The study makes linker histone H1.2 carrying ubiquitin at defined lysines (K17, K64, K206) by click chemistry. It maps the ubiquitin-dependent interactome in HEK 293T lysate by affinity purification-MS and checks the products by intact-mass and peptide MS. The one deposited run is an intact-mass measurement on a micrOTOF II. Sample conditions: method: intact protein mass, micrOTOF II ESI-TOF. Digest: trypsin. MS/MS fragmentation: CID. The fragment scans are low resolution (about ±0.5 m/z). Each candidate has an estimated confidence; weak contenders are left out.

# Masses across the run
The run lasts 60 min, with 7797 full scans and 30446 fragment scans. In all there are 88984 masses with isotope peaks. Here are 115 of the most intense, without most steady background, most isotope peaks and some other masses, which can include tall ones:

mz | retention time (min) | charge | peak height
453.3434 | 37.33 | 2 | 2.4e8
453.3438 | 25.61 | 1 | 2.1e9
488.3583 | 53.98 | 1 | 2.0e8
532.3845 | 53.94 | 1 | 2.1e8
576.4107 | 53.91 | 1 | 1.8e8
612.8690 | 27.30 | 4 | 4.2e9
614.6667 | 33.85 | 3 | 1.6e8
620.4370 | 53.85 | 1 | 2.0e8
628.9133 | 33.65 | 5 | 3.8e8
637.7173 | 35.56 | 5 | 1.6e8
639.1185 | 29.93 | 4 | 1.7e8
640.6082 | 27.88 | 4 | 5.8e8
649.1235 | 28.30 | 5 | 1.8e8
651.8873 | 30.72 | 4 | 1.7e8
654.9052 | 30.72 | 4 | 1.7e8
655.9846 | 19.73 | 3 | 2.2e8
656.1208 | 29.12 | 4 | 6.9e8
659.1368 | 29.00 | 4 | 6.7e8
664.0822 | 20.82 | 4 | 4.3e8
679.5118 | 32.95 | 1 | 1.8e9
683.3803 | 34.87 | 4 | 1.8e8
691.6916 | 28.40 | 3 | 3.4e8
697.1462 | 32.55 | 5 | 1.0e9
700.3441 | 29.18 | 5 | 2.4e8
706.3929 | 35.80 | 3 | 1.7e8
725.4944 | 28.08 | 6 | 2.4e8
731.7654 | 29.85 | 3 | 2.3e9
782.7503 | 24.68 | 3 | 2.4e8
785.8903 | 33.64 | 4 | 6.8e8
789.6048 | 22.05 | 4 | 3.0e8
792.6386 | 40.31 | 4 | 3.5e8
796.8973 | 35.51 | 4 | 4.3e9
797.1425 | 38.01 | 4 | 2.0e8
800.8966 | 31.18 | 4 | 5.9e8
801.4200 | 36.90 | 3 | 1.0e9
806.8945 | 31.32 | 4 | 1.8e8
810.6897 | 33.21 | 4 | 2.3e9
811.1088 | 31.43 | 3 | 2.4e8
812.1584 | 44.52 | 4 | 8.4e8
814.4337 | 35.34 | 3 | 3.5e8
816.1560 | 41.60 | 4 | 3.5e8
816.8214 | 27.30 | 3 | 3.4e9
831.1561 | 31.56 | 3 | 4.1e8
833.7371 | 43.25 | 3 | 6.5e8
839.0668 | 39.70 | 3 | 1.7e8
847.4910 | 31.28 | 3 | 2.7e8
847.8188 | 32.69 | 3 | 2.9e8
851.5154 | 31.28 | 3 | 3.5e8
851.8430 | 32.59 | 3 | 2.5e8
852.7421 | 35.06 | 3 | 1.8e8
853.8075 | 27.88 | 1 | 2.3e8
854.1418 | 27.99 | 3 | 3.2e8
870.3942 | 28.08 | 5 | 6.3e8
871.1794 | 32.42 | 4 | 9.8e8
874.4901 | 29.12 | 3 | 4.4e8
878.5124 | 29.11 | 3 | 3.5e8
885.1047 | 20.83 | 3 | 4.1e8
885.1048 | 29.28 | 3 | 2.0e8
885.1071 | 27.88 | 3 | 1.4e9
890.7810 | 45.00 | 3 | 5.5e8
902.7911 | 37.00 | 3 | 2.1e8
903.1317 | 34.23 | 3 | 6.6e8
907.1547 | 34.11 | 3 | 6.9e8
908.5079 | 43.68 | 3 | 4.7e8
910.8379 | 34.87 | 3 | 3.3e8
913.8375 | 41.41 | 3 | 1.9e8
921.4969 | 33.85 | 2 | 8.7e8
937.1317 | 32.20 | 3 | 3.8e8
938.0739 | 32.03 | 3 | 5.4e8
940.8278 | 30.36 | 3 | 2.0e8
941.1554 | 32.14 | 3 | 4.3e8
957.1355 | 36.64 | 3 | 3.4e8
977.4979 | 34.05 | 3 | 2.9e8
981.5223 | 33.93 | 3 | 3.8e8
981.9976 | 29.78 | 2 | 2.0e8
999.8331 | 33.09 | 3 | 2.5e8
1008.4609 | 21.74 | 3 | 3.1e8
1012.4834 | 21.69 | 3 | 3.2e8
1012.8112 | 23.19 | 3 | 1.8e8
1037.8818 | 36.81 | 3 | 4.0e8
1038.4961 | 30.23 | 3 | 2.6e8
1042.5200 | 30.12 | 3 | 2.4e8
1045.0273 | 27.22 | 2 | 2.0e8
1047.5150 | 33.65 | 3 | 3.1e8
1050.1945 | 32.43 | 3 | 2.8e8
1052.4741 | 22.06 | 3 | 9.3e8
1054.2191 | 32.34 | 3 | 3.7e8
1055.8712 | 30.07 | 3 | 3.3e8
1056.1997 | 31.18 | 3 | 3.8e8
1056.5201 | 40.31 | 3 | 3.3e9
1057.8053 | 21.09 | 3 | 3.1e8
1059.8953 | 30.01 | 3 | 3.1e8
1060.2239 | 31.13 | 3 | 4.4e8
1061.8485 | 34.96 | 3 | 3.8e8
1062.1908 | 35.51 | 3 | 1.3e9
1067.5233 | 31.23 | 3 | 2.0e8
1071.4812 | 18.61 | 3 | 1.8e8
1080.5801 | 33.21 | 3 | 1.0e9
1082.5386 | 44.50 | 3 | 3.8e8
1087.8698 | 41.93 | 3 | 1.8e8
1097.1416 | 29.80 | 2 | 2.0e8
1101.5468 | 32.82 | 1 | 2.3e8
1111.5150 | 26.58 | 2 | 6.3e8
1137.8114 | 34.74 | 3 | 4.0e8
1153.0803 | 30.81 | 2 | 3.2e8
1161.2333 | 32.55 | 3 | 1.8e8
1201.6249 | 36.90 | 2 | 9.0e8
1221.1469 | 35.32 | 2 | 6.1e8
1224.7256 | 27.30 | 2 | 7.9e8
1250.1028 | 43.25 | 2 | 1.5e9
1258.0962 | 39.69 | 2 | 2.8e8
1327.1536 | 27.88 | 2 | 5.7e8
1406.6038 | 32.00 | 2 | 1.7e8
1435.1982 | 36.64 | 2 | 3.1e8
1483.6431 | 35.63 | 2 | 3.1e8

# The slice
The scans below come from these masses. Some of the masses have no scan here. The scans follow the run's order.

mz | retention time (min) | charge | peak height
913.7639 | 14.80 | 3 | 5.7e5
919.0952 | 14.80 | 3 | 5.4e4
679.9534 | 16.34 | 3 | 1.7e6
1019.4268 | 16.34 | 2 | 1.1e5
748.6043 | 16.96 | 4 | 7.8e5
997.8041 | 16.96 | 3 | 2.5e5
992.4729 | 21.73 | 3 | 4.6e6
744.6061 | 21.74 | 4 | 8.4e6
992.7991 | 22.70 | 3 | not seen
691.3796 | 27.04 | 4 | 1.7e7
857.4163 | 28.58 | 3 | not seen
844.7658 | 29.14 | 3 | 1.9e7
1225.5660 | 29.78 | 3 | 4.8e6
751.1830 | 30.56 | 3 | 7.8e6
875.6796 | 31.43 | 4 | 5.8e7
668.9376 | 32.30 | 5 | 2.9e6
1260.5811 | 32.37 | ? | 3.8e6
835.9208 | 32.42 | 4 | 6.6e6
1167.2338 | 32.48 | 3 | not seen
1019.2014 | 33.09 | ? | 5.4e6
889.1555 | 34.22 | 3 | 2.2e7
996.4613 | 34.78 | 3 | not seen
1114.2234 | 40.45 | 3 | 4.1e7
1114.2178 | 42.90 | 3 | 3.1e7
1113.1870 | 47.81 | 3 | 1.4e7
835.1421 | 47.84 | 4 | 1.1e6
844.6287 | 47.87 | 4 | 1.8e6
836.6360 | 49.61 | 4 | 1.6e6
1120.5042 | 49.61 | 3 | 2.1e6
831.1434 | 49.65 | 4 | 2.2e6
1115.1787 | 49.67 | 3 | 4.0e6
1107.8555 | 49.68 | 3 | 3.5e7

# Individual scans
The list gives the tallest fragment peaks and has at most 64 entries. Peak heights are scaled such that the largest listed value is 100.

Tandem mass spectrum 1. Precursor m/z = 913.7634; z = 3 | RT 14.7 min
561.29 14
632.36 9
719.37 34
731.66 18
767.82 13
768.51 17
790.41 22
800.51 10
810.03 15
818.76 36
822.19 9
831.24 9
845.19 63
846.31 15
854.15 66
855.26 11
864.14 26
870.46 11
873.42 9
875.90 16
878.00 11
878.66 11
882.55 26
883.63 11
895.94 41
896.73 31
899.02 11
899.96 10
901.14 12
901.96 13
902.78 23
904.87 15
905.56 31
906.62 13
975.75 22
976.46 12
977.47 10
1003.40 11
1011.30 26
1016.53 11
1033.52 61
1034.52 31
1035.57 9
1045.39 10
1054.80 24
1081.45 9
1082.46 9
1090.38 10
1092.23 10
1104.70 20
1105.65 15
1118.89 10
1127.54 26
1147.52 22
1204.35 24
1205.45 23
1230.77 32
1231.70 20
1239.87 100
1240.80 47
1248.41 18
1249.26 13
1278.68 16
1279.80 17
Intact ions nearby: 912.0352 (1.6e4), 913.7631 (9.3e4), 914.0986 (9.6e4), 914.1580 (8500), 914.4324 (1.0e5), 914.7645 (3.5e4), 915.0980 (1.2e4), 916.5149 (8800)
Rank 1: LMEIAQQQHAQQQTAGADASANNAKD (99%)
Peak identities:
  561.29 y_5
  632.36 y_6
  719.37 y_7
  731.66 y_15(2+)
  767.82 b_13(2+)
  790.41 y_8
  818.76 b_14(2+)
  831.24 y_17(2+)
  845.19 b_15-18(2+)
  854.15 b_15(2+)
  882.55 b_16(2+)
  905.56 y_9
  906.62 y_9 M+1
  975.75 b_18(2+)
  976.46 y_10
  977.47 y_10 M+1
  1011.30 b_19(2+)
  1033.52 y_11
  1034.52 y_11 M+1
  1054.80 b_20(2+)
  1090.38 b_21(2+)
  1104.70 y_12
  1105.65 y_12 M+1
  1204.35 b_23(2+)
  1230.77 b_24-18(2+)
  1239.87 b_24(2+)
  1248.41 y_24(2+)
  1278.68 b_11

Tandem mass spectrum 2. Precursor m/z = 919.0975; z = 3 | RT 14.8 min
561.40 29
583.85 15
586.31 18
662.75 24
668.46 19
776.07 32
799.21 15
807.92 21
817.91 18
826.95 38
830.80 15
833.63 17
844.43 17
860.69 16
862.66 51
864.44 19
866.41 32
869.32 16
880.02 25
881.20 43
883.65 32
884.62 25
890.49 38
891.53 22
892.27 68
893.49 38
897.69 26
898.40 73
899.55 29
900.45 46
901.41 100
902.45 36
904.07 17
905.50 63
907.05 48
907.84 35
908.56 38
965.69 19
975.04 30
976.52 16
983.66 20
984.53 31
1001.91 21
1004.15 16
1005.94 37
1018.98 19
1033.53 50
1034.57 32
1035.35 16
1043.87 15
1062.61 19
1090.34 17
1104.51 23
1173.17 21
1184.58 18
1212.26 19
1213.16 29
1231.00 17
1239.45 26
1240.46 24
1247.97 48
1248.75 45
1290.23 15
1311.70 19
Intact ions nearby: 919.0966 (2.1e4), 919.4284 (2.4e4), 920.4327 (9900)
Compared with scan 1, this peptide measures about 16.00 Da heavier. Shared peaks include scan 1's y_5, y_9, y_10, y_11, y_12 and y_17(2+). Moved by the same mass, divided by the ion's charge: scan 1's b_13(2+) to 776.07, b_16(2+) to 890.49, b_18(2+) to 983.66, b_20(2+) to 1062.61, b_23(2+) to 1212.26.
Rank 1: LM(+15.99)EIAQQQHAQQQTAGADASANNAKD (95%)
Peak identities:
  561.40 y_5
  583.85 b_10(2+)
  776.07 b_13(2+)
  830.80 y_17(2+)
  890.49 b_16(2+)
  905.50 y_9
  976.52 y_10
  983.66 b_18(2+)
  1033.53 y_11
  1034.57 y_11 M+1
  1062.61 b_20(2+)
  1104.51 y_12
  1212.26 b_23(2+)
  1247.97 y_24(2+) or b_24(2+)
  1311.70 b_25(2+)

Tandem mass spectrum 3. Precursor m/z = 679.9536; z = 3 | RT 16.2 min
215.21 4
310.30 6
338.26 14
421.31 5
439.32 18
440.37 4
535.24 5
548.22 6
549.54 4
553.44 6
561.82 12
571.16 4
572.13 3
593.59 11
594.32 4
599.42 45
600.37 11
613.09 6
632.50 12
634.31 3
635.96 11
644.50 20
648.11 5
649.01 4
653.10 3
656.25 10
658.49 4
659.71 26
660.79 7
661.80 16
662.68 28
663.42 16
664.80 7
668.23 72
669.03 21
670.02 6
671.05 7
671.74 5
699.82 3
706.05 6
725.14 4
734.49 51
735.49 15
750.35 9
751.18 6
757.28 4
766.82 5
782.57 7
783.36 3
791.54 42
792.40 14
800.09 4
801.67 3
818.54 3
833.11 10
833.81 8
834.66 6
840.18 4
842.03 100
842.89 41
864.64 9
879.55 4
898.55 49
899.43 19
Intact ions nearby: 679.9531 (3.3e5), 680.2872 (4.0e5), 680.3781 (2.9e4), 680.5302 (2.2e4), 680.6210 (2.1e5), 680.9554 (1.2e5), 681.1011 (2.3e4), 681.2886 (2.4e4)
Rank 1: EIITNGFHSC(+57.02)ESDEEDR (99%)
Peak identities:
  215.21 a_2
  338.26 b_3-18
  439.32 b_4-18
  548.22 y_4
  561.82 y_14(3+)
  599.42 y_15(3+)
  632.50 y_10(2+)
  635.96 b_11-18(2+)
  663.42 y_5
  734.49 y_12(2+)
  750.35 y_6
  751.18 y_6 M+1
  791.54 y_13(2+)
  842.03 y_14(2+)
  898.55 y_15(2+)

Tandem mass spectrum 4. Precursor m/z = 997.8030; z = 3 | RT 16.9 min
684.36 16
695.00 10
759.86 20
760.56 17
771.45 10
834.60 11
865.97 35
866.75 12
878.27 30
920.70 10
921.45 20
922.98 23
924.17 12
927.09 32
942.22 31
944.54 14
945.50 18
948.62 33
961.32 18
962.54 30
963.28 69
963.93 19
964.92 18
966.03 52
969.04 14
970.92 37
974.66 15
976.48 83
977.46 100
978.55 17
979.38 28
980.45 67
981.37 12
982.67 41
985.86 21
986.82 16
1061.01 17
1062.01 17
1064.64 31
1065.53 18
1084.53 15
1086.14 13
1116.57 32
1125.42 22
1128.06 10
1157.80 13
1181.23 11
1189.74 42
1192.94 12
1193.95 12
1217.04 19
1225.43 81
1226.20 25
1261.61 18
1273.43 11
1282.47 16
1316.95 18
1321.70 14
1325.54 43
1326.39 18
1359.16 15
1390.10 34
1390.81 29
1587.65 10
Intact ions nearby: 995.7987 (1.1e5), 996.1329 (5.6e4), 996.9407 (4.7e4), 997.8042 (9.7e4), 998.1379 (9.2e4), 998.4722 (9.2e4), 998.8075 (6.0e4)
Rank 1: NVESIAEQM(+15.99)ENPDLKNVGSSTGEKNER (90%)
Peak identities:
  759.86 y_14(2+)
  865.97 y_16(2+)
  922.98 y_17(2+)
  927.09 y_25(3+)
  1061.01 y_19(2+)
  1064.64 y_10
  1065.53 y_10 M+1
  1125.42 y_20(2+)
  1189.74 y_21(2+)
  1225.43 y_22(2+)
  1261.61 b_11
  1325.54 y_24(2+)
  1390.10 y_25(2+)

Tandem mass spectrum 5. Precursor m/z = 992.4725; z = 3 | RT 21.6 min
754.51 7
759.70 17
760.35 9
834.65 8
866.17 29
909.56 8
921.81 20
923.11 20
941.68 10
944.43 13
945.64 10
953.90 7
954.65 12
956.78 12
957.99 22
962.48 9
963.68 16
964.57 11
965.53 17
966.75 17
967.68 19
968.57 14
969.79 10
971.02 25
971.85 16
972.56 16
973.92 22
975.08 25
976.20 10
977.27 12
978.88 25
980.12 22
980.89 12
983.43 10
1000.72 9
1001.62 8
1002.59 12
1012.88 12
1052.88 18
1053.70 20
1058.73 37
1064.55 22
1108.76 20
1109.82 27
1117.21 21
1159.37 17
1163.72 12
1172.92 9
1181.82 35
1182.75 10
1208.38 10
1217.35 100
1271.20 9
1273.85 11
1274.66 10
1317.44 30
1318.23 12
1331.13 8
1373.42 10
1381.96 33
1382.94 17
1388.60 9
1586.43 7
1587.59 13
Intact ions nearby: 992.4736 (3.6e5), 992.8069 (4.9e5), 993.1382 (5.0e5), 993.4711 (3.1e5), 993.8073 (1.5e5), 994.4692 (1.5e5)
Relative to scan 4, the neutral mass is about 15.99 Da lighter. The peaks in common include that scan's y_10, y_16(2+) and y_17(2+). Shifted by that mass, divided by the ion's charge: that scan's y_19(2+) to 1052.88, y_20(2+) to 1117.21, y_21(2+) to 1181.82, y_22(2+) to 1217.35, y_24(2+) to 1317.44.
Rank 1: NVESIAEQMENPDLKNVGSSTGEKNER (99%)
Peak identities:
  866.17 y_16(2+)
  923.11 y_17(2+)
  956.78 b_17(2+)
  1002.59 b_9
  1052.88 y_19(2+)
  1064.55 y_10
  1117.21 y_20(2+)
  1163.72 y_11
  1181.82 y_21(2+)
  1217.35 y_22(2+)
  1273.85 y_23(2+)
  1317.44 y_24(2+)
  1381.96 y_25(2+)

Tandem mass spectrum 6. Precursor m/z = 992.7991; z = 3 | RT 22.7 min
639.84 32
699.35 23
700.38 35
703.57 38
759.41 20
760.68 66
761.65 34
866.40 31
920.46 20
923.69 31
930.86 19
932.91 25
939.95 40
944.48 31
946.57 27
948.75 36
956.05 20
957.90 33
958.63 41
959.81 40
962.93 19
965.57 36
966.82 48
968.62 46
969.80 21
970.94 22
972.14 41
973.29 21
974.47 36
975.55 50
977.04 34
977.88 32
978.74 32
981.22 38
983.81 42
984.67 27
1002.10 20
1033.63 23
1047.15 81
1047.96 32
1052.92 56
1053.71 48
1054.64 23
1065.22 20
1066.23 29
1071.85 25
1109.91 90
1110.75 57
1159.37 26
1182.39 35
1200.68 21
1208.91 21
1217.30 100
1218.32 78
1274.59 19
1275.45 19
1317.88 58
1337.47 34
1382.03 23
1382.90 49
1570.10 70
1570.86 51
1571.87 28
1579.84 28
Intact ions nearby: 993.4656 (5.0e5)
Compared with scan 5, the neutral mass is about 0.98 Da heavier. The peaks in common include that scan's y_16(2+), y_24(2+) and y_25(2+).
Rank 1: NVESIAEQMENPDLKNVGSSTGEKN(+0.98)ER (60%); NVESIAEQMENPDLKN(+0.98)VGSSTGEKNER (25%)
Peak identities (best match):
  760.68 y_14(2+)
  866.40 y_16(2+)
  923.69 y_17(2+)
  1071.85 b_20(2+)
  1182.39 y_21(2+)
  1274.59 y_23(2+)
  1317.88 y_24(2+)
  1337.47 b_25(2+)
  1382.03 y_25(2+)

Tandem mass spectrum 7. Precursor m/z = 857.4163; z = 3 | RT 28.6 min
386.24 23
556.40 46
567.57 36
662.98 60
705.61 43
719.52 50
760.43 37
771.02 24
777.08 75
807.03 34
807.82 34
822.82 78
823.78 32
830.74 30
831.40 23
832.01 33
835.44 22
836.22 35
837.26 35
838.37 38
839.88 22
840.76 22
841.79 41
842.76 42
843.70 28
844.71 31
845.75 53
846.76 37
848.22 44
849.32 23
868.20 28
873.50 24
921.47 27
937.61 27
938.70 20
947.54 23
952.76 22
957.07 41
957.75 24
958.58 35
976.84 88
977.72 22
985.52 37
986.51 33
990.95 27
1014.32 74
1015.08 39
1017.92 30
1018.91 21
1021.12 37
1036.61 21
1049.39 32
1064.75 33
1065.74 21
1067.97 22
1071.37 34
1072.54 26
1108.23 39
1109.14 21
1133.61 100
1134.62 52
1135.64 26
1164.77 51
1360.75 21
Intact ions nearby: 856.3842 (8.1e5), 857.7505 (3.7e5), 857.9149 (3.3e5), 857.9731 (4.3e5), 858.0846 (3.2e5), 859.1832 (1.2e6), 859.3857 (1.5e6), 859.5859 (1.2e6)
Rank 1: IELSSAQQTDVNLPYITADATGPK plus a calcium ion in place of two protons (+37.947 Da), site not determined (90%)
Peak identities:
  567.57 y_11(2+)
  662.98 b_12(2+)
  719.52 b_13(2+)
  760.43 y_8
  807.03 y_15(2+)
  873.50 y_9
  921.47 y_17(2+)
  947.54 b_17-18(2+)
  958.58 b_9
  985.52 y_18(2+)
  1021.12 y_19(2+)
  1036.61 y_10
  1049.39 b_19(2+)
  1064.75 y_20(2+)
  1108.23 y_21(2+)
  1133.61 y_11
  1134.62 y_11 M+1
  1164.77 y_22(2+)
  1360.75 y_13

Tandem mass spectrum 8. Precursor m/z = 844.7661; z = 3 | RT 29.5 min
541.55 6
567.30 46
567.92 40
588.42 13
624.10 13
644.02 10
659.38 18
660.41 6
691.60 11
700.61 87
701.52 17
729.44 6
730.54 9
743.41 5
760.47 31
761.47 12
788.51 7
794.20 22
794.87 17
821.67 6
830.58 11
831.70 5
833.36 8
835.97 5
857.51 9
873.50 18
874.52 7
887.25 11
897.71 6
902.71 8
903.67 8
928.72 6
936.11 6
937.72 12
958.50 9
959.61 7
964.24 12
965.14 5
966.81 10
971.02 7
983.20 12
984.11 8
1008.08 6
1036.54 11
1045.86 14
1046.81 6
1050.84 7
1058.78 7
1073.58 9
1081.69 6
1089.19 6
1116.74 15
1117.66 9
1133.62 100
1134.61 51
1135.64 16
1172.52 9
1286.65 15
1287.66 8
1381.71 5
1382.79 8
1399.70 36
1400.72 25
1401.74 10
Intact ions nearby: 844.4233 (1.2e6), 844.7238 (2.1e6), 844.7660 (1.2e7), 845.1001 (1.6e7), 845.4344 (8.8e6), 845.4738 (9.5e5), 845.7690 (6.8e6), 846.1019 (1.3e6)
Relative to scan 7, the neutral mass is about 37.95 Da lighter. Shared peaks include that scan's b_9, y_8, y_9, y_10, y_11 and y_11(2+). Shifted by that mass, divided by the ion's charge: scan 7's b_12(2+) to 644.02, b_13(2+) to 700.61, y_17(2+) to 902.71, y_18(2+) to 966.81, y_20(2+) to 1045.86.
Rank 1: IELSSAQQTDVNLPYITADATGPK (99%)
Peak identities:
  567.30 y_11(2+)
  588.42 y_6
  624.10 y_12(2+)
  644.02 b_12(2+)
  659.38 y_7
  660.41 y_7 M+1
  691.60 b_13-18(2+)
  700.61 b_13(2+)
  729.44 b_7
  730.54 y_14(2+)
  743.41 y_8-17
  760.47 y_8
  761.47 y_8 M+1
  830.58 b_15(2+)
  857.51 b_8
  873.50 y_9
  874.52 y_9 M+1
  887.25 b_16(2+)
  902.71 y_17(2+)
  937.72 b_17(2+)
  958.50 b_9
  959.61 b_9 M+1
  964.24 b_18-18(2+)
  966.81 y_18(2+)
  1036.54 y_10
  1045.86 y_20(2+)
  1073.58 b_10
  1089.19 y_21(2+)
  1116.74 b_21(2+)
  1133.62 y_11
  1134.61 y_11 M+1
  1172.52 b_11
  1286.65 b_12
  1287.66 b_12 M+1
  1381.71 b_13-18
  1399.70 b_13
  1400.72 b_13 M+1

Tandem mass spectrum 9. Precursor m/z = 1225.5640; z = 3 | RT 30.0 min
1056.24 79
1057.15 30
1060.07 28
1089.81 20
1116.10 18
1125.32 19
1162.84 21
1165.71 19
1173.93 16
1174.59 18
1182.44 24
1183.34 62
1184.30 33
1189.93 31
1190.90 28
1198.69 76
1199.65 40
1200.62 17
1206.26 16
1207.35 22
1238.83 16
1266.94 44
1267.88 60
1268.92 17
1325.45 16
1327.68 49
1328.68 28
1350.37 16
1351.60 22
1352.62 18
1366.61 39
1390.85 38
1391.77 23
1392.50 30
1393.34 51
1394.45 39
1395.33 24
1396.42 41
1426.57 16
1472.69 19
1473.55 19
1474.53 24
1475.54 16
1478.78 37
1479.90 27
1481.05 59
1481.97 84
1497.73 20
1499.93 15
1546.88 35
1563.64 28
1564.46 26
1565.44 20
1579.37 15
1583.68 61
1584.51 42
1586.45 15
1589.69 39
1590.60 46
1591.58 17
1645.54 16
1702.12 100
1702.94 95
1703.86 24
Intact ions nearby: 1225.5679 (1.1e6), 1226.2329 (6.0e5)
Rank 1: TPEGQAPEEIIMDQHEEIEAVEPEASAEQVDPR via the M+1 peak (35%); TPEGQAPEEIIMDQ(+0.98)HEEIEAVEPEASAEQVDPR (5%)
Peak identities (best match):
  1173.93 b_21(2+)
  1189.93 y_21(2+)
  1198.69 y_11
  1199.65 y_11 M+1
  1238.83 b_22(2+)
  1327.68 y_12
  1328.68 y_12 M+1
  1351.60 b_24(2+)
  1426.57 y_13
  1497.73 y_14
  1645.54 y_29(2+)
  1702.12 b_31(2+)

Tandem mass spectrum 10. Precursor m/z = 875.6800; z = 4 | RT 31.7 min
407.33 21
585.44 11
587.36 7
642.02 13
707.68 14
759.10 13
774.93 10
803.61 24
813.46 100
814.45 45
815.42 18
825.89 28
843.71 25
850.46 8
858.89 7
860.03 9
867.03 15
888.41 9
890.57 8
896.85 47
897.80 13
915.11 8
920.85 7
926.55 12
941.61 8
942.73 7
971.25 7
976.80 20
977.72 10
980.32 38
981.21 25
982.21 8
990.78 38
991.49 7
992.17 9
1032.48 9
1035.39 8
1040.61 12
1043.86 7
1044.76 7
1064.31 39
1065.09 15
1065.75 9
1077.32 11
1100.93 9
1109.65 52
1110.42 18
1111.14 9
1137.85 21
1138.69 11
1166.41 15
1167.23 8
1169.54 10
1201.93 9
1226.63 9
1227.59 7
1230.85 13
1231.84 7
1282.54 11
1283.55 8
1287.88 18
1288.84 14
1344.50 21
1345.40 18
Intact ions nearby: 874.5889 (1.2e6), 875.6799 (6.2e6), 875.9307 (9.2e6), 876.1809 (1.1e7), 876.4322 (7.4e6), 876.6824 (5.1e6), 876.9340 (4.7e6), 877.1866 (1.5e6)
Rank 1: CP(+15.99)RCPADEPLAIMKPEIVFFGENLPEQFHR (40%); CPRCP(+15.99)ADEPLAIMKPEIVFFGENLPEQFHR (40%); CPRCPADEPLAIM(+15.99)KPEIVFFGENLPEQFHR (20%)
Peak identities (best match):
  407.33 y_6(2+)
  585.44 b_11(2+) or y_9(2+)
  587.36 y_4
  642.02 b_12(2+)
  759.10 b_7 or b_20(3+)
  813.46 y_6
  814.45 y_6 M+1
  858.89 b_23(3+)
  867.03 y_14(2+)
  888.41 b_8
  896.85 b_24(3+)
  926.55 y_7
  976.80 y_25(3+)
  980.32 y_16(2+)
  990.78 b_18(2+)
  1040.61 y_8
  1064.31 b_19(2+)
  1109.65 y_18(2+)
  1137.85 b_20(2+)
  1166.41 y_19(2+) or b_21(2+)
  1169.54 y_9 or b_11
  1201.93 y_20(2+)
  1226.63 y_10
  1227.59 y_10 M+1
  1230.85 b_22(2+)
  1282.54 b_12
  1283.55 b_12 M+1
  1287.88 b_23(2+)
  1344.50 b_24(2+)

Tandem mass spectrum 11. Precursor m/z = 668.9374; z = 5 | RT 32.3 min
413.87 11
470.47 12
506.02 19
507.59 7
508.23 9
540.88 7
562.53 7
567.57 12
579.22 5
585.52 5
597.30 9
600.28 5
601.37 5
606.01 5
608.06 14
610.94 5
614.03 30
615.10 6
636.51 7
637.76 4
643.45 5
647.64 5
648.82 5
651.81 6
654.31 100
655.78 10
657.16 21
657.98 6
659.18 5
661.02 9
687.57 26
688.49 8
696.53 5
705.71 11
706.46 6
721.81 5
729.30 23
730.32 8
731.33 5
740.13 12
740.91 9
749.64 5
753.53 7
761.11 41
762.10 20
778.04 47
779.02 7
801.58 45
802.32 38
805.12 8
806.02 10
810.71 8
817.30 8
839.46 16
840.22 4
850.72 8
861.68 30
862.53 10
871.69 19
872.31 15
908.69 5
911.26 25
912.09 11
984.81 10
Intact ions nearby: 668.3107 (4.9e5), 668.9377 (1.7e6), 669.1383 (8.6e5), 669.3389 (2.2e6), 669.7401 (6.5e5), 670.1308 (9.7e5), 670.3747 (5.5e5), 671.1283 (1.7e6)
Rank 1: RC(+57.02)PADEPLAIMKPEIVFFGENLPEQFHR (99%)
Peak identities:
  413.87 b_7(2+)
  470.47 b_8(2+)
  506.02 b_9(2+)
  600.28 b_5
  614.03 y_10(2+)
  687.57 y_11(2+)
  729.30 b_6
  730.32 b_6 M+1
  761.11 y_12(2+)
  778.04 y_19(3+)
  801.58 y_20(3+)
  805.12 b_14(2+)
  806.02 b_21(3+)
  861.68 b_15(2+)
  871.69 y_22(3+)
  911.26 b_16(2+)
  984.81 b_17(2+)

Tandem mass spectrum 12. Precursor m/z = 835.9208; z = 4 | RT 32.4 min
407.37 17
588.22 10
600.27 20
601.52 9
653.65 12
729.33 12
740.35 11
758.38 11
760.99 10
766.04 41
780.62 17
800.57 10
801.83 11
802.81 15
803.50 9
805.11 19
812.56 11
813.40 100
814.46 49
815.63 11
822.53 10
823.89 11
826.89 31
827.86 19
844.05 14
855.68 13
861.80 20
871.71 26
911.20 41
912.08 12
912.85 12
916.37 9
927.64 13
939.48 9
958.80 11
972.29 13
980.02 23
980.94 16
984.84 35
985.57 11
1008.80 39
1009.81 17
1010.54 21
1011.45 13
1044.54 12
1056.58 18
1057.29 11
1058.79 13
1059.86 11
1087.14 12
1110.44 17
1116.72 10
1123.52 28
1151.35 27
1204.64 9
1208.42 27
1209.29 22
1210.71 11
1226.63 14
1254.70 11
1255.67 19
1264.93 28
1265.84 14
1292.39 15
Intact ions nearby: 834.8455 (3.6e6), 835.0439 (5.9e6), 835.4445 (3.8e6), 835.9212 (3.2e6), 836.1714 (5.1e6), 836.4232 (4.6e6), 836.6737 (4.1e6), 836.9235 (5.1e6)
The same neutral mass as scan 11, in a different charge state and at about the same time. Recurring here: scan 11's b_5, b_6, b_14(2+), b_15(2+), b_16(2+), b_17(2+) and y_12(2+).
Rank 1: RC(+57.02)PADEPLAIMKPEIVFFGENLPEQFHR (99%)
Peak identities:
  407.37 y_6(2+)
  600.27 b_5
  729.33 b_6
  740.35 b_13(2+) or y_18(3+)
  760.99 y_12(2+)
  805.11 b_14(2+)
  813.40 y_6
  814.46 y_6 M+1
  861.80 b_15(2+)
  911.20 b_16(2+)
  939.48 b_8
  980.02 y_16(2+)
  984.84 b_17(2+)
  1008.80 y_26(3+)
  1010.54 b_9
  1011.45 b_9 M+1
  1123.52 b_10
  1151.35 b_20(2+)
  1226.63 y_10
  1254.70 b_11
  1264.93 b_22(2+)

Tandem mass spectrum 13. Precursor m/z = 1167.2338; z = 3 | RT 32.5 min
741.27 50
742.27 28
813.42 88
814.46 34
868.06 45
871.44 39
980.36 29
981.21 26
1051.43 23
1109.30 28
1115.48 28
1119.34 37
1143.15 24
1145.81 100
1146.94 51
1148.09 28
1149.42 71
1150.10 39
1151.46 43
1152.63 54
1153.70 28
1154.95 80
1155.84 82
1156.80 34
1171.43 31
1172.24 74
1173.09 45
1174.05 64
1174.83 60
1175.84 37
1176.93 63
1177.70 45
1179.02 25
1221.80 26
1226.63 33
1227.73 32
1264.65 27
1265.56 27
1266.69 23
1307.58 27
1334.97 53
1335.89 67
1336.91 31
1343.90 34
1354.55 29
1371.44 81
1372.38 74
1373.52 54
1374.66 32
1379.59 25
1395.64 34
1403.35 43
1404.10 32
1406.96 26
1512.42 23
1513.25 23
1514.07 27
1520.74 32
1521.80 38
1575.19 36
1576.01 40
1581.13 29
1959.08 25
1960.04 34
Compared with scan 12, the neutral mass is about 159.03 Da heavier. The peaks in common include scan 12's y_6, y_10 and y_16(2+).
Rank 1: CPRCPADEPLAIM(+15.99)KPEIVFFGENLPEQFHR (90%)
Peak identities:
  813.42 y_6
  814.46 y_6 M+1
  980.36 y_16(2+)
  1174.05 y_19(2+)
  1221.80 b_22-18(2+)
  1226.63 y_10
  1379.59 y_23(2+)
  1395.64 b_13-18
  1512.42 b_27-18(2+) or y_26-17(2+)
  1520.74 y_12
  1959.08 y_16
  1960.04 y_16 M+1

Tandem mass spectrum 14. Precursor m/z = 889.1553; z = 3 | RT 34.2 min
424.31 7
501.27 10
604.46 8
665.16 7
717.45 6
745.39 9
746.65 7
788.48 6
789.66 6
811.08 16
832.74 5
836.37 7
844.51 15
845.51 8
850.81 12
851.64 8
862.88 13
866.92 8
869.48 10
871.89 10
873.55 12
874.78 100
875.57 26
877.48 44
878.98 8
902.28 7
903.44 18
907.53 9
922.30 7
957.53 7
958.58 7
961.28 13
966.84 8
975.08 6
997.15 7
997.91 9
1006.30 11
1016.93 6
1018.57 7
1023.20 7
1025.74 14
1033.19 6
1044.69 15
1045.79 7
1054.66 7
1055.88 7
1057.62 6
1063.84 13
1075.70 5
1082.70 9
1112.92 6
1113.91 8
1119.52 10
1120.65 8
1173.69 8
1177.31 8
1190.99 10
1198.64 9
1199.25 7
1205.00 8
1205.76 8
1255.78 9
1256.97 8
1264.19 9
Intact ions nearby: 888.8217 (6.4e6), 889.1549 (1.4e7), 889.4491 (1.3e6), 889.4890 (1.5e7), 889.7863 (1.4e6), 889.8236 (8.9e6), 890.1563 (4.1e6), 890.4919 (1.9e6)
Rank 1: QQAIVDLLLNHTSLTTEALSEQLK (90%)
Peak identities:
  424.31 b_4-17
  604.46 y_5
  788.48 y_7
  836.37 y_15(2+)
  874.78 b_16(2+)
  975.08 b_18(2+)
  1006.30 y_18(2+)
  1018.57 y_9
  1063.84 y_19(2+)
  1119.52 y_10
  1120.65 y_10 M+1

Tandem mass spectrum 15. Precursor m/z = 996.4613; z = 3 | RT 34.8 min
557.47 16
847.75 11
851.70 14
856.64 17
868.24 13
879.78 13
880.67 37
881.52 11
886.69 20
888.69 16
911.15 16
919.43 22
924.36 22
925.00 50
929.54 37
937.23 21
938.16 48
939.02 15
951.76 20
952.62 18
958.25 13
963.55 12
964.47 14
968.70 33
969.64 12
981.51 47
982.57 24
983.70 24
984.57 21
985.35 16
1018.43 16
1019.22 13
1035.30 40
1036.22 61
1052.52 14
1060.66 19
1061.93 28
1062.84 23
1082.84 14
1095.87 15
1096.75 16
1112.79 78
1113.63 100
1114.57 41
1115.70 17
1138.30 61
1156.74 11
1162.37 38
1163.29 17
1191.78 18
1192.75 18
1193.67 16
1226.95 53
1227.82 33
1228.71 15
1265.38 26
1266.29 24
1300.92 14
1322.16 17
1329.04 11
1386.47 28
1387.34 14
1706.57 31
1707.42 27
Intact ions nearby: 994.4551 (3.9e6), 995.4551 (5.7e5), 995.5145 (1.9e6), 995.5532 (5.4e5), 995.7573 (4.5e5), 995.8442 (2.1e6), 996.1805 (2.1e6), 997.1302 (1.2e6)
Rank 1: GVNDFTYAIAC(+57.02)AAENNYPDDPNTTLIK (90%)
Peak identities:
  557.47 y_10(2+) or y_5-18
  856.64 b_16(2+)
  868.24 b_8
  888.69 y_16(2+)
  938.16 b_17(2+)
  963.55 b_9-18
  964.47 b_9-17
  968.70 y_17(2+)
  981.51 b_9
  982.57 b_9 M+1
  1052.52 b_10
  1060.66 y_19(2+)
  1113.63 y_10
  1114.57 y_10 M+1

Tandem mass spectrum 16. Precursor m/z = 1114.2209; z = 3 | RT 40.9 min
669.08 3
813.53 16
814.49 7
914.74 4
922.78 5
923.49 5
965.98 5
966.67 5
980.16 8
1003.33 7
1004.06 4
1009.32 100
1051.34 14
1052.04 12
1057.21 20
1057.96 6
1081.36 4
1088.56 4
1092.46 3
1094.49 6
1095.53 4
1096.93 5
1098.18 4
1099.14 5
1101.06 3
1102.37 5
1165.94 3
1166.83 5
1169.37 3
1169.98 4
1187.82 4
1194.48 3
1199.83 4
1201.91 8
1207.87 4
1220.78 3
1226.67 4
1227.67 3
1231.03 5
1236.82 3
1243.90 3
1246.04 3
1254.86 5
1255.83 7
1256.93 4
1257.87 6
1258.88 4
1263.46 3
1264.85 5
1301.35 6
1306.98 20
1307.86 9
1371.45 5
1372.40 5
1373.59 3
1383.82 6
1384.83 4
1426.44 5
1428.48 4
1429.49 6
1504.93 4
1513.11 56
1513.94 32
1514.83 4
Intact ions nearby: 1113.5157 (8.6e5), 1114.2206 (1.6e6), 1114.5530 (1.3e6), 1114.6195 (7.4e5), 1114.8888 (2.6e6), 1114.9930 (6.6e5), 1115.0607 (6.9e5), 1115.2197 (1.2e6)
Rank 1: RC(+57.02)PADEPLAIMKPEIVFFGENLPEQFHR (99%)
Peak identities:
  813.53 y_6
  814.49 y_6 M+1
  980.16 y_16(2+)
  1009.32 y_26(3+)
  1306.98 y_22(2+)
  1513.11 y_26(2+)

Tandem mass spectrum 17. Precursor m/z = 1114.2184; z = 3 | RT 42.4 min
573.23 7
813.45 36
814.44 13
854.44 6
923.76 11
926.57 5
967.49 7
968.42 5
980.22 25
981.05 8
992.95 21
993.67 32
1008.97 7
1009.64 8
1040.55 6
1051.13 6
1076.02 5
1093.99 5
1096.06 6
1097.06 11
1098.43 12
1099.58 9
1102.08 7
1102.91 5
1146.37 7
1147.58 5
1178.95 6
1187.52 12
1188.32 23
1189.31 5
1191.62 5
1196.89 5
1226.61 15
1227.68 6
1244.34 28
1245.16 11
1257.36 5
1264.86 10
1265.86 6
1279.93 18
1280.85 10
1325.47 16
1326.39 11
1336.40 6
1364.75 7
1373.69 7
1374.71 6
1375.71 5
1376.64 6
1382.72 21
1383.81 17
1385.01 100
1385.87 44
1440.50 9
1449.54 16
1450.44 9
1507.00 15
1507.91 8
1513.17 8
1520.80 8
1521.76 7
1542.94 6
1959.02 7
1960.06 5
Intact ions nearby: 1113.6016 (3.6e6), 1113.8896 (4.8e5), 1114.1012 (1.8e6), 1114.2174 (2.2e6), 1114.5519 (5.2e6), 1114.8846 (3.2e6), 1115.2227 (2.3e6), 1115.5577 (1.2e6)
Rank 1: no reliable match

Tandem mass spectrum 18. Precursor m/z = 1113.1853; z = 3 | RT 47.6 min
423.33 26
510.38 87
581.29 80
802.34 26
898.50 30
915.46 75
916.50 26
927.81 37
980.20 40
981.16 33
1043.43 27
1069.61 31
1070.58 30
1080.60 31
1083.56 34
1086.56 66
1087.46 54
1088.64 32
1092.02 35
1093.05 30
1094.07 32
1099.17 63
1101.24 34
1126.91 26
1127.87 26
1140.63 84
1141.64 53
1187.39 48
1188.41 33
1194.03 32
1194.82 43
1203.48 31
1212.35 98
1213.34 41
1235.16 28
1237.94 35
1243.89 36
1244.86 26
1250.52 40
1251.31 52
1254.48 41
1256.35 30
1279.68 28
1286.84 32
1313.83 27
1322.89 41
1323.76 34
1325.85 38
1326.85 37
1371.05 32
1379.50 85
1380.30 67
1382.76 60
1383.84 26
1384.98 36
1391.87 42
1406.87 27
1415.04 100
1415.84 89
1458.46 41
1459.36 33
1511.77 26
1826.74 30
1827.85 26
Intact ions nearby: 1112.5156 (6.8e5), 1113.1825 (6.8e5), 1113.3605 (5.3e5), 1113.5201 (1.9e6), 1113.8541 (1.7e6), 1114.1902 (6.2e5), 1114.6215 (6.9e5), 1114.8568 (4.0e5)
Rank 1: C(+57.02)DGEIINIGNPENEASIEELGEM(+15.99)LLASFEK (90%)
Peak identities:
  423.33 y_3
  510.38 y_4
  581.29 y_5
  802.34 b_7
  898.50 b_8-17
  915.46 b_8
  916.50 b_8 M+1
  1043.43 b_19(2+)
  1083.56 y_9
  1086.56 b_10
  1087.46 b_10 M+1
  1126.91 y_20(2+)
  1140.63 y_10
  1141.64 y_10 M+1
  1212.35 y_22(2+)
  1313.83 b_24-18(2+)
  1322.89 b_24(2+)
  1325.85 y_24(2+)
  1379.50 b_25(2+)
  1382.76 y_12
  1383.84 y_12 M+1
  1415.04 b_26(2+)
  1458.46 b_27(2+)
  1511.77 y_13
  1826.74 b_17
  1827.85 b_17 M+1

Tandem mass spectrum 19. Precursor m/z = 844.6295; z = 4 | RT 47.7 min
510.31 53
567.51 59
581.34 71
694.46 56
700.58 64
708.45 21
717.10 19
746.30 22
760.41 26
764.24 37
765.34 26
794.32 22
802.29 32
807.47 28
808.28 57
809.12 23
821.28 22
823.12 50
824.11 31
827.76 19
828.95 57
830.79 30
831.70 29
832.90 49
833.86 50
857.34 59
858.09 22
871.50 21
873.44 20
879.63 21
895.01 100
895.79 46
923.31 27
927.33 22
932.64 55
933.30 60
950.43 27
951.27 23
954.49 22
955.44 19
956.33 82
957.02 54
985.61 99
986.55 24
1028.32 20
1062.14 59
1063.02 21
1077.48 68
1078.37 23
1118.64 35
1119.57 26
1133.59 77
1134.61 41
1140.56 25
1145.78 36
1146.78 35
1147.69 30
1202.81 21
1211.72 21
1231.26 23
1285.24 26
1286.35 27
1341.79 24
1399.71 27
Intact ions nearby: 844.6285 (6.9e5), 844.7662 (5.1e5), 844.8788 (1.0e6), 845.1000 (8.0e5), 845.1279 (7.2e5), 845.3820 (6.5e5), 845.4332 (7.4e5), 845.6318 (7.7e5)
Rank 1: C(+57.02)DGEIINIGNPENEASIEELGEM(+15.99)LLASFEK, carrying a calcium ion in place of two protons (+37.947 Da) at an undetermined site (40%)
Peak identities:
  510.31 y_4
  581.34 y_5
  694.46 y_6
  802.29 b_7
  807.47 y_7
  832.90 b_15(2+)
  933.30 b_17(2+)
  954.49 y_8 or b_9-18
  956.33 y_17(2+)
  1062.14 b_19(2+)
  1118.64 b_20(2+)
  1140.56 y_10
  1145.78 y_20(2+)
  1202.81 y_21(2+) or b_22-18(2+)
  1211.72 b_22(2+)
  1231.26 y_22(2+)
  1285.24 b_23(2+)
  1341.79 b_24(2+)

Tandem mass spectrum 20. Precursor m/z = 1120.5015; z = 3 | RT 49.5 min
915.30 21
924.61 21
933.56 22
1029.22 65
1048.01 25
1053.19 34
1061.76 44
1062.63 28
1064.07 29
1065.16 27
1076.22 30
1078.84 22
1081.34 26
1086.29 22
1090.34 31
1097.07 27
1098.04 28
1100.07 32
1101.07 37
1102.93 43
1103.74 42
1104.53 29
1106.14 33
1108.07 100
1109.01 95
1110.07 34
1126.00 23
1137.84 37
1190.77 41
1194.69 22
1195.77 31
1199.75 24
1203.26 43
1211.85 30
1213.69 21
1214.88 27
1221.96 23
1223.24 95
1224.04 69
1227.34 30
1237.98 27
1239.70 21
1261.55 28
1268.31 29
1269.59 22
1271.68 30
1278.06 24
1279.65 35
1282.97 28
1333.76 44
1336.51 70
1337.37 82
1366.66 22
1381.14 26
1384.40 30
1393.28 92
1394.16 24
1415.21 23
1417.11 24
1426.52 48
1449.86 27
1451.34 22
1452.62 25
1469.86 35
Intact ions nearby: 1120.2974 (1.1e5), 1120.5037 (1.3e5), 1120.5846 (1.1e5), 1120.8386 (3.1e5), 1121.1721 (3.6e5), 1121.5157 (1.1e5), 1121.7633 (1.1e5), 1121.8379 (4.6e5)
Rank 1: C(+57.02)DGEIINIGNPENEASIEELGEMLLASFEK, carrying a calcium ion in place of two protons (+37.947 Da) at an undetermined site (40%)
Peak identities:
  915.30 b_8
  1086.29 b_10
  1137.84 y_20(2+)
  1194.69 y_21(2+)
  1211.85 b_22(2+)
  1223.24 y_22(2+)
  1279.65 y_23(2+)
  1333.76 b_24(2+)
  1336.51 y_24(2+)
  1366.66 y_12
  1393.28 y_25(2+)
  1426.52 b_13
  1449.86 y_26(2+)

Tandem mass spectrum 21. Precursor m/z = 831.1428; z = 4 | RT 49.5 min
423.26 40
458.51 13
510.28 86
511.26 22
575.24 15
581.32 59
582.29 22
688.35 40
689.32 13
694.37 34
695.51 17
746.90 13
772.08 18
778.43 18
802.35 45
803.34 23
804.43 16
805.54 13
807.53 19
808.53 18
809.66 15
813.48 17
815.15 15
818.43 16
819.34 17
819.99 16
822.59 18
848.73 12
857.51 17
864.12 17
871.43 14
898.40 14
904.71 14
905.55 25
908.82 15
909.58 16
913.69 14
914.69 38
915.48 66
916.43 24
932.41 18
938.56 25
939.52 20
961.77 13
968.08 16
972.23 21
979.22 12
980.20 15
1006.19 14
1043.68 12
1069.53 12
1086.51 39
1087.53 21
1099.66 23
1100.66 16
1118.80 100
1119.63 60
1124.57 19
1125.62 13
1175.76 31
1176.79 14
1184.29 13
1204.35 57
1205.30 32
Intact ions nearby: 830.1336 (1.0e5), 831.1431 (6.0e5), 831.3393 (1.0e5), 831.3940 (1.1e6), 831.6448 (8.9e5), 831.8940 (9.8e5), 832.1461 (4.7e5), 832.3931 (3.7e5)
Compared with scan 18, this peptide measures about 15.99 Da lighter. Shared peaks include that scan's b_7, b_8, b_10, y_3, y_4 and y_5. Shifted by that mass, divided by the ion's charge: that scan's y_10 to 1124.57, y_20(2+) to 1118.80, y_22(2+) to 1204.35.
Rank 1: C(+57.02)DGEIINIGNPENEASIEELGEMLLASFEK (99%)
Peak identities:
  423.26 y_3
  510.28 y_4
  511.26 y_4 M+1
  575.24 b_5
  581.32 y_5
  582.29 y_5 M+1
  688.35 b_6
  689.32 b_6 M+1
  694.37 y_6
  695.51 y_6 M+1
  802.35 b_7
  803.34 b_7 M+1
  807.53 y_7
  857.51 b_16(2+)
  898.40 b_8-17
  915.48 b_8
  916.43 b_8 M+1
  938.56 y_8
  1069.53 b_10-17
  1086.51 b_10
  1087.53 b_10 M+1
  1099.66 b_20(2+)
  1118.80 y_20(2+)
  1124.57 y_10
  1125.62 y_10 M+1
  1175.76 y_21(2+)
  1204.35 y_22(2+)

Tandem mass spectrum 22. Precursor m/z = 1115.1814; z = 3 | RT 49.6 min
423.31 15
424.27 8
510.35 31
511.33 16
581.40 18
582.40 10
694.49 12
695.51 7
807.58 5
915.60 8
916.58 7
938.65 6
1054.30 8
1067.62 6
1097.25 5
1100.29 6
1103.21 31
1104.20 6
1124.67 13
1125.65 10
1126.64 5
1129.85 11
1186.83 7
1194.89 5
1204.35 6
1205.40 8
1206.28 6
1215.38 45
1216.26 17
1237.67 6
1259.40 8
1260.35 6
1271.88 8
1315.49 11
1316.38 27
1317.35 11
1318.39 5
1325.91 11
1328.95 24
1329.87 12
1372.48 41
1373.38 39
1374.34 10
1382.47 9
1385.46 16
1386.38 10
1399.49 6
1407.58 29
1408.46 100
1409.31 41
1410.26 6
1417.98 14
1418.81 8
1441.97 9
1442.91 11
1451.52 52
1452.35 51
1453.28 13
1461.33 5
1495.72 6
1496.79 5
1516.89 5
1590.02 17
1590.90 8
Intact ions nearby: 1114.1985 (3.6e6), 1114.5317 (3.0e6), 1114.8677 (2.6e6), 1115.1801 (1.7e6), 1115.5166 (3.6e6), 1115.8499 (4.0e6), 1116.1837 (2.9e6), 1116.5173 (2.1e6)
Compared with scan 21, the neutral mass is about 21.98 Da heavier. Recurring here: that scan's b_8, y_3, y_4, y_5, y_6, y_7, y_8 and y_10. Shifted by that mass, divided by the ion's charge: that scan's y_20(2+) to 1129.85, y_21(2+) to 1186.83, y_22(2+) to 1215.38.
Rank 1: C(+57.02)DGEIINIGNPENEASIEELGEMLLASFEK + a sodium ion in place of a proton (+21.982 Da) (site open) (90%)
Peak identities:
  423.31 y_3
  510.35 y_4
  581.40 y_5
  694.49 y_6
  807.58 y_7
  915.60 b_8
  938.65 y_8
  1054.30 b_19(2+)
  1067.62 y_9
  1124.67 y_10
  1125.65 y_10 M+1
  1129.85 y_20(2+)
  1186.83 y_21(2+)
  1215.38 y_22(2+)
  1237.67 y_11
  1271.88 y_23(2+)
  1325.91 b_24(2+)
  1328.95 y_24(2+)
  1382.47 b_25(2+)
  1385.46 y_25(2+)
  1417.98 b_26(2+)
  1441.97 y_26(2+)
  1461.33 b_27(2+)
  1495.72 y_13
  1496.79 y_13 M+1

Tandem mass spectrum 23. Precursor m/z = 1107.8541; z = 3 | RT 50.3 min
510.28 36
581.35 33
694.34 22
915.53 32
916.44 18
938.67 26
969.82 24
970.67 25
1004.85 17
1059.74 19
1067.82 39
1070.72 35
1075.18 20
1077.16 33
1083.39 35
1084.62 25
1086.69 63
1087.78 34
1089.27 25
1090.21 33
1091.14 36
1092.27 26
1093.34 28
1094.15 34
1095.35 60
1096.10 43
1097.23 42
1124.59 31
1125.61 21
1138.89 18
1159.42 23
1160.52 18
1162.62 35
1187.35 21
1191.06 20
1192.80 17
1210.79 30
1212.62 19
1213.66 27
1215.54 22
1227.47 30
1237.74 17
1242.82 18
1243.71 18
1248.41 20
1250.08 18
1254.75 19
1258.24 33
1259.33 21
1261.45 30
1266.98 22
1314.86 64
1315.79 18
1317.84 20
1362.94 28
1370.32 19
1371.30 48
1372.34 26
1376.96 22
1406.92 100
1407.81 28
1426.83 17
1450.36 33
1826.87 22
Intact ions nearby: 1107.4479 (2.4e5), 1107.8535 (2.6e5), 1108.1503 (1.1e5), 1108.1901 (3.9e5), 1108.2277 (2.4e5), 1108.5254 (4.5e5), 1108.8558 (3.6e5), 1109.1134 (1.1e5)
Same neutral mass as scan 21, at another charge. The peaks in common include that scan's b_8, b_10, y_4, y_5, y_6, y_8 and y_10.
Rank 1: C(+57.02)DGEIINIGNPENEASIEELGEMLLASFEK (90%)
Peak identities:
  510.28 y_4
  581.35 y_5
  694.34 y_6
  915.53 b_8
  916.44 b_8 M+1
  938.67 y_8
  1086.69 b_10
  1087.78 b_10 M+1
  1124.59 y_10
  1125.61 y_10 M+1
  1192.80 b_22(2+)
  1237.74 y_11
  1258.24 b_23(2+)
  1314.86 b_24(2+)
  1317.84 y_24(2+)
  1371.30 b_25(2+)
  1406.92 b_26(2+)
  1426.83 b_13
  1450.36 b_27(2+)
  1826.87 b_17

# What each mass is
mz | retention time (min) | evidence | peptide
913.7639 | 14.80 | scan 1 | LMEIAQQQHAQQQTAGADASANNAKD
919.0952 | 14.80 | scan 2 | LM(+15.99)EIAQQQHAQQQTAGADASANNAKD
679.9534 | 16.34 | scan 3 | EIITNGFHSC(+57.02)ESDEEDR
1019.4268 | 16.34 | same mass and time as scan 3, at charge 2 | EIITNGFHSC(+57.02)ESDEEDR
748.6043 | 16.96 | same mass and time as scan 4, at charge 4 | NVESIAEQM(+15.99)ENPDLKNVGSSTGEKNER
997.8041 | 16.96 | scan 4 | NVESIAEQM(+15.99)ENPDLKNVGSSTGEKNER
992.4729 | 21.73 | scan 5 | NVESIAEQMENPDLKNVGSSTGEKNER
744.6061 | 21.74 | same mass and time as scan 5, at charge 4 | NVESIAEQMENPDLKNVGSSTGEKNER
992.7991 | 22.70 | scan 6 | NVESIAEQMENPDLKNVGSSTGEKN(+0.98)ER (site uncertain)
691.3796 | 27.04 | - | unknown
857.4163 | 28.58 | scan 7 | IELSSAQQTDVNLPYITADATGPK with a calcium ion in place of two protons (+37.947 Da) (unlocalised)
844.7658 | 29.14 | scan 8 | IELSSAQQTDVNLPYITADATGPK
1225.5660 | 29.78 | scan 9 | TPEGQAPEEIIMDQHEEIEAVEPEASAEQVDPR via the M+1 peak (only a guess)
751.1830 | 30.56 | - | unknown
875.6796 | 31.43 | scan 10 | CP(+15.99)RCPADEPLAIMKPEIVFFGENLPEQFHR (site uncertain)
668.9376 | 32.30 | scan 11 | RC(+57.02)PADEPLAIMKPEIVFFGENLPEQFHR
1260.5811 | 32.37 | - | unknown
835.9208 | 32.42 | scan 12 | RC(+57.02)PADEPLAIMKPEIVFFGENLPEQFHR
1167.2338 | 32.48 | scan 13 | CPRCPADEPLAIM(+15.99)KPEIVFFGENLPEQFHR
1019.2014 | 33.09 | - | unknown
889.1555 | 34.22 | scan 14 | QQAIVDLLLNHTSLTTEALSEQLK
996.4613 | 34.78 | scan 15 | GVNDFTYAIAC(+57.02)AAENNYPDDPNTTLIK
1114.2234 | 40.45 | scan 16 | RC(+57.02)PADEPLAIMKPEIVFFGENLPEQFHR
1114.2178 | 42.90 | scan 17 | unknown
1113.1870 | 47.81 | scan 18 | C(+57.02)DGEIINIGNPENEASIEELGEM(+15.99)LLASFEK
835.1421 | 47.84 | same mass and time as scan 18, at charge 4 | C(+57.02)DGEIINIGNPENEASIEELGEM(+15.99)LLASFEK
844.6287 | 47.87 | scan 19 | C(+57.02)DGEIINIGNPENEASIEELGEM(+15.99)LLASFEK and a calcium ion in place of two protons (+37.947 Da), position not fixed by the fragments (only a guess)
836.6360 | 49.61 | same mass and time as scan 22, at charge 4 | C(+57.02)DGEIINIGNPENEASIEELGEMLLASFEK plus a sodium ion in place of a proton (+21.982 Da), site not determined
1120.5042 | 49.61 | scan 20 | C(+57.02)DGEIINIGNPENEASIEELGEMLLASFEK, carrying a calcium ion in place of two protons (+37.947 Da) at an undetermined site (only a guess)
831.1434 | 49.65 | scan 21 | C(+57.02)DGEIINIGNPENEASIEELGEMLLASFEK
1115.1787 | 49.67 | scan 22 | C(+57.02)DGEIINIGNPENEASIEELGEMLLASFEK plus a sodium ion in place of a proton (+21.982 Da), site not determined
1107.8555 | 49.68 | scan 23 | C(+57.02)DGEIINIGNPENEASIEELGEMLLASFEK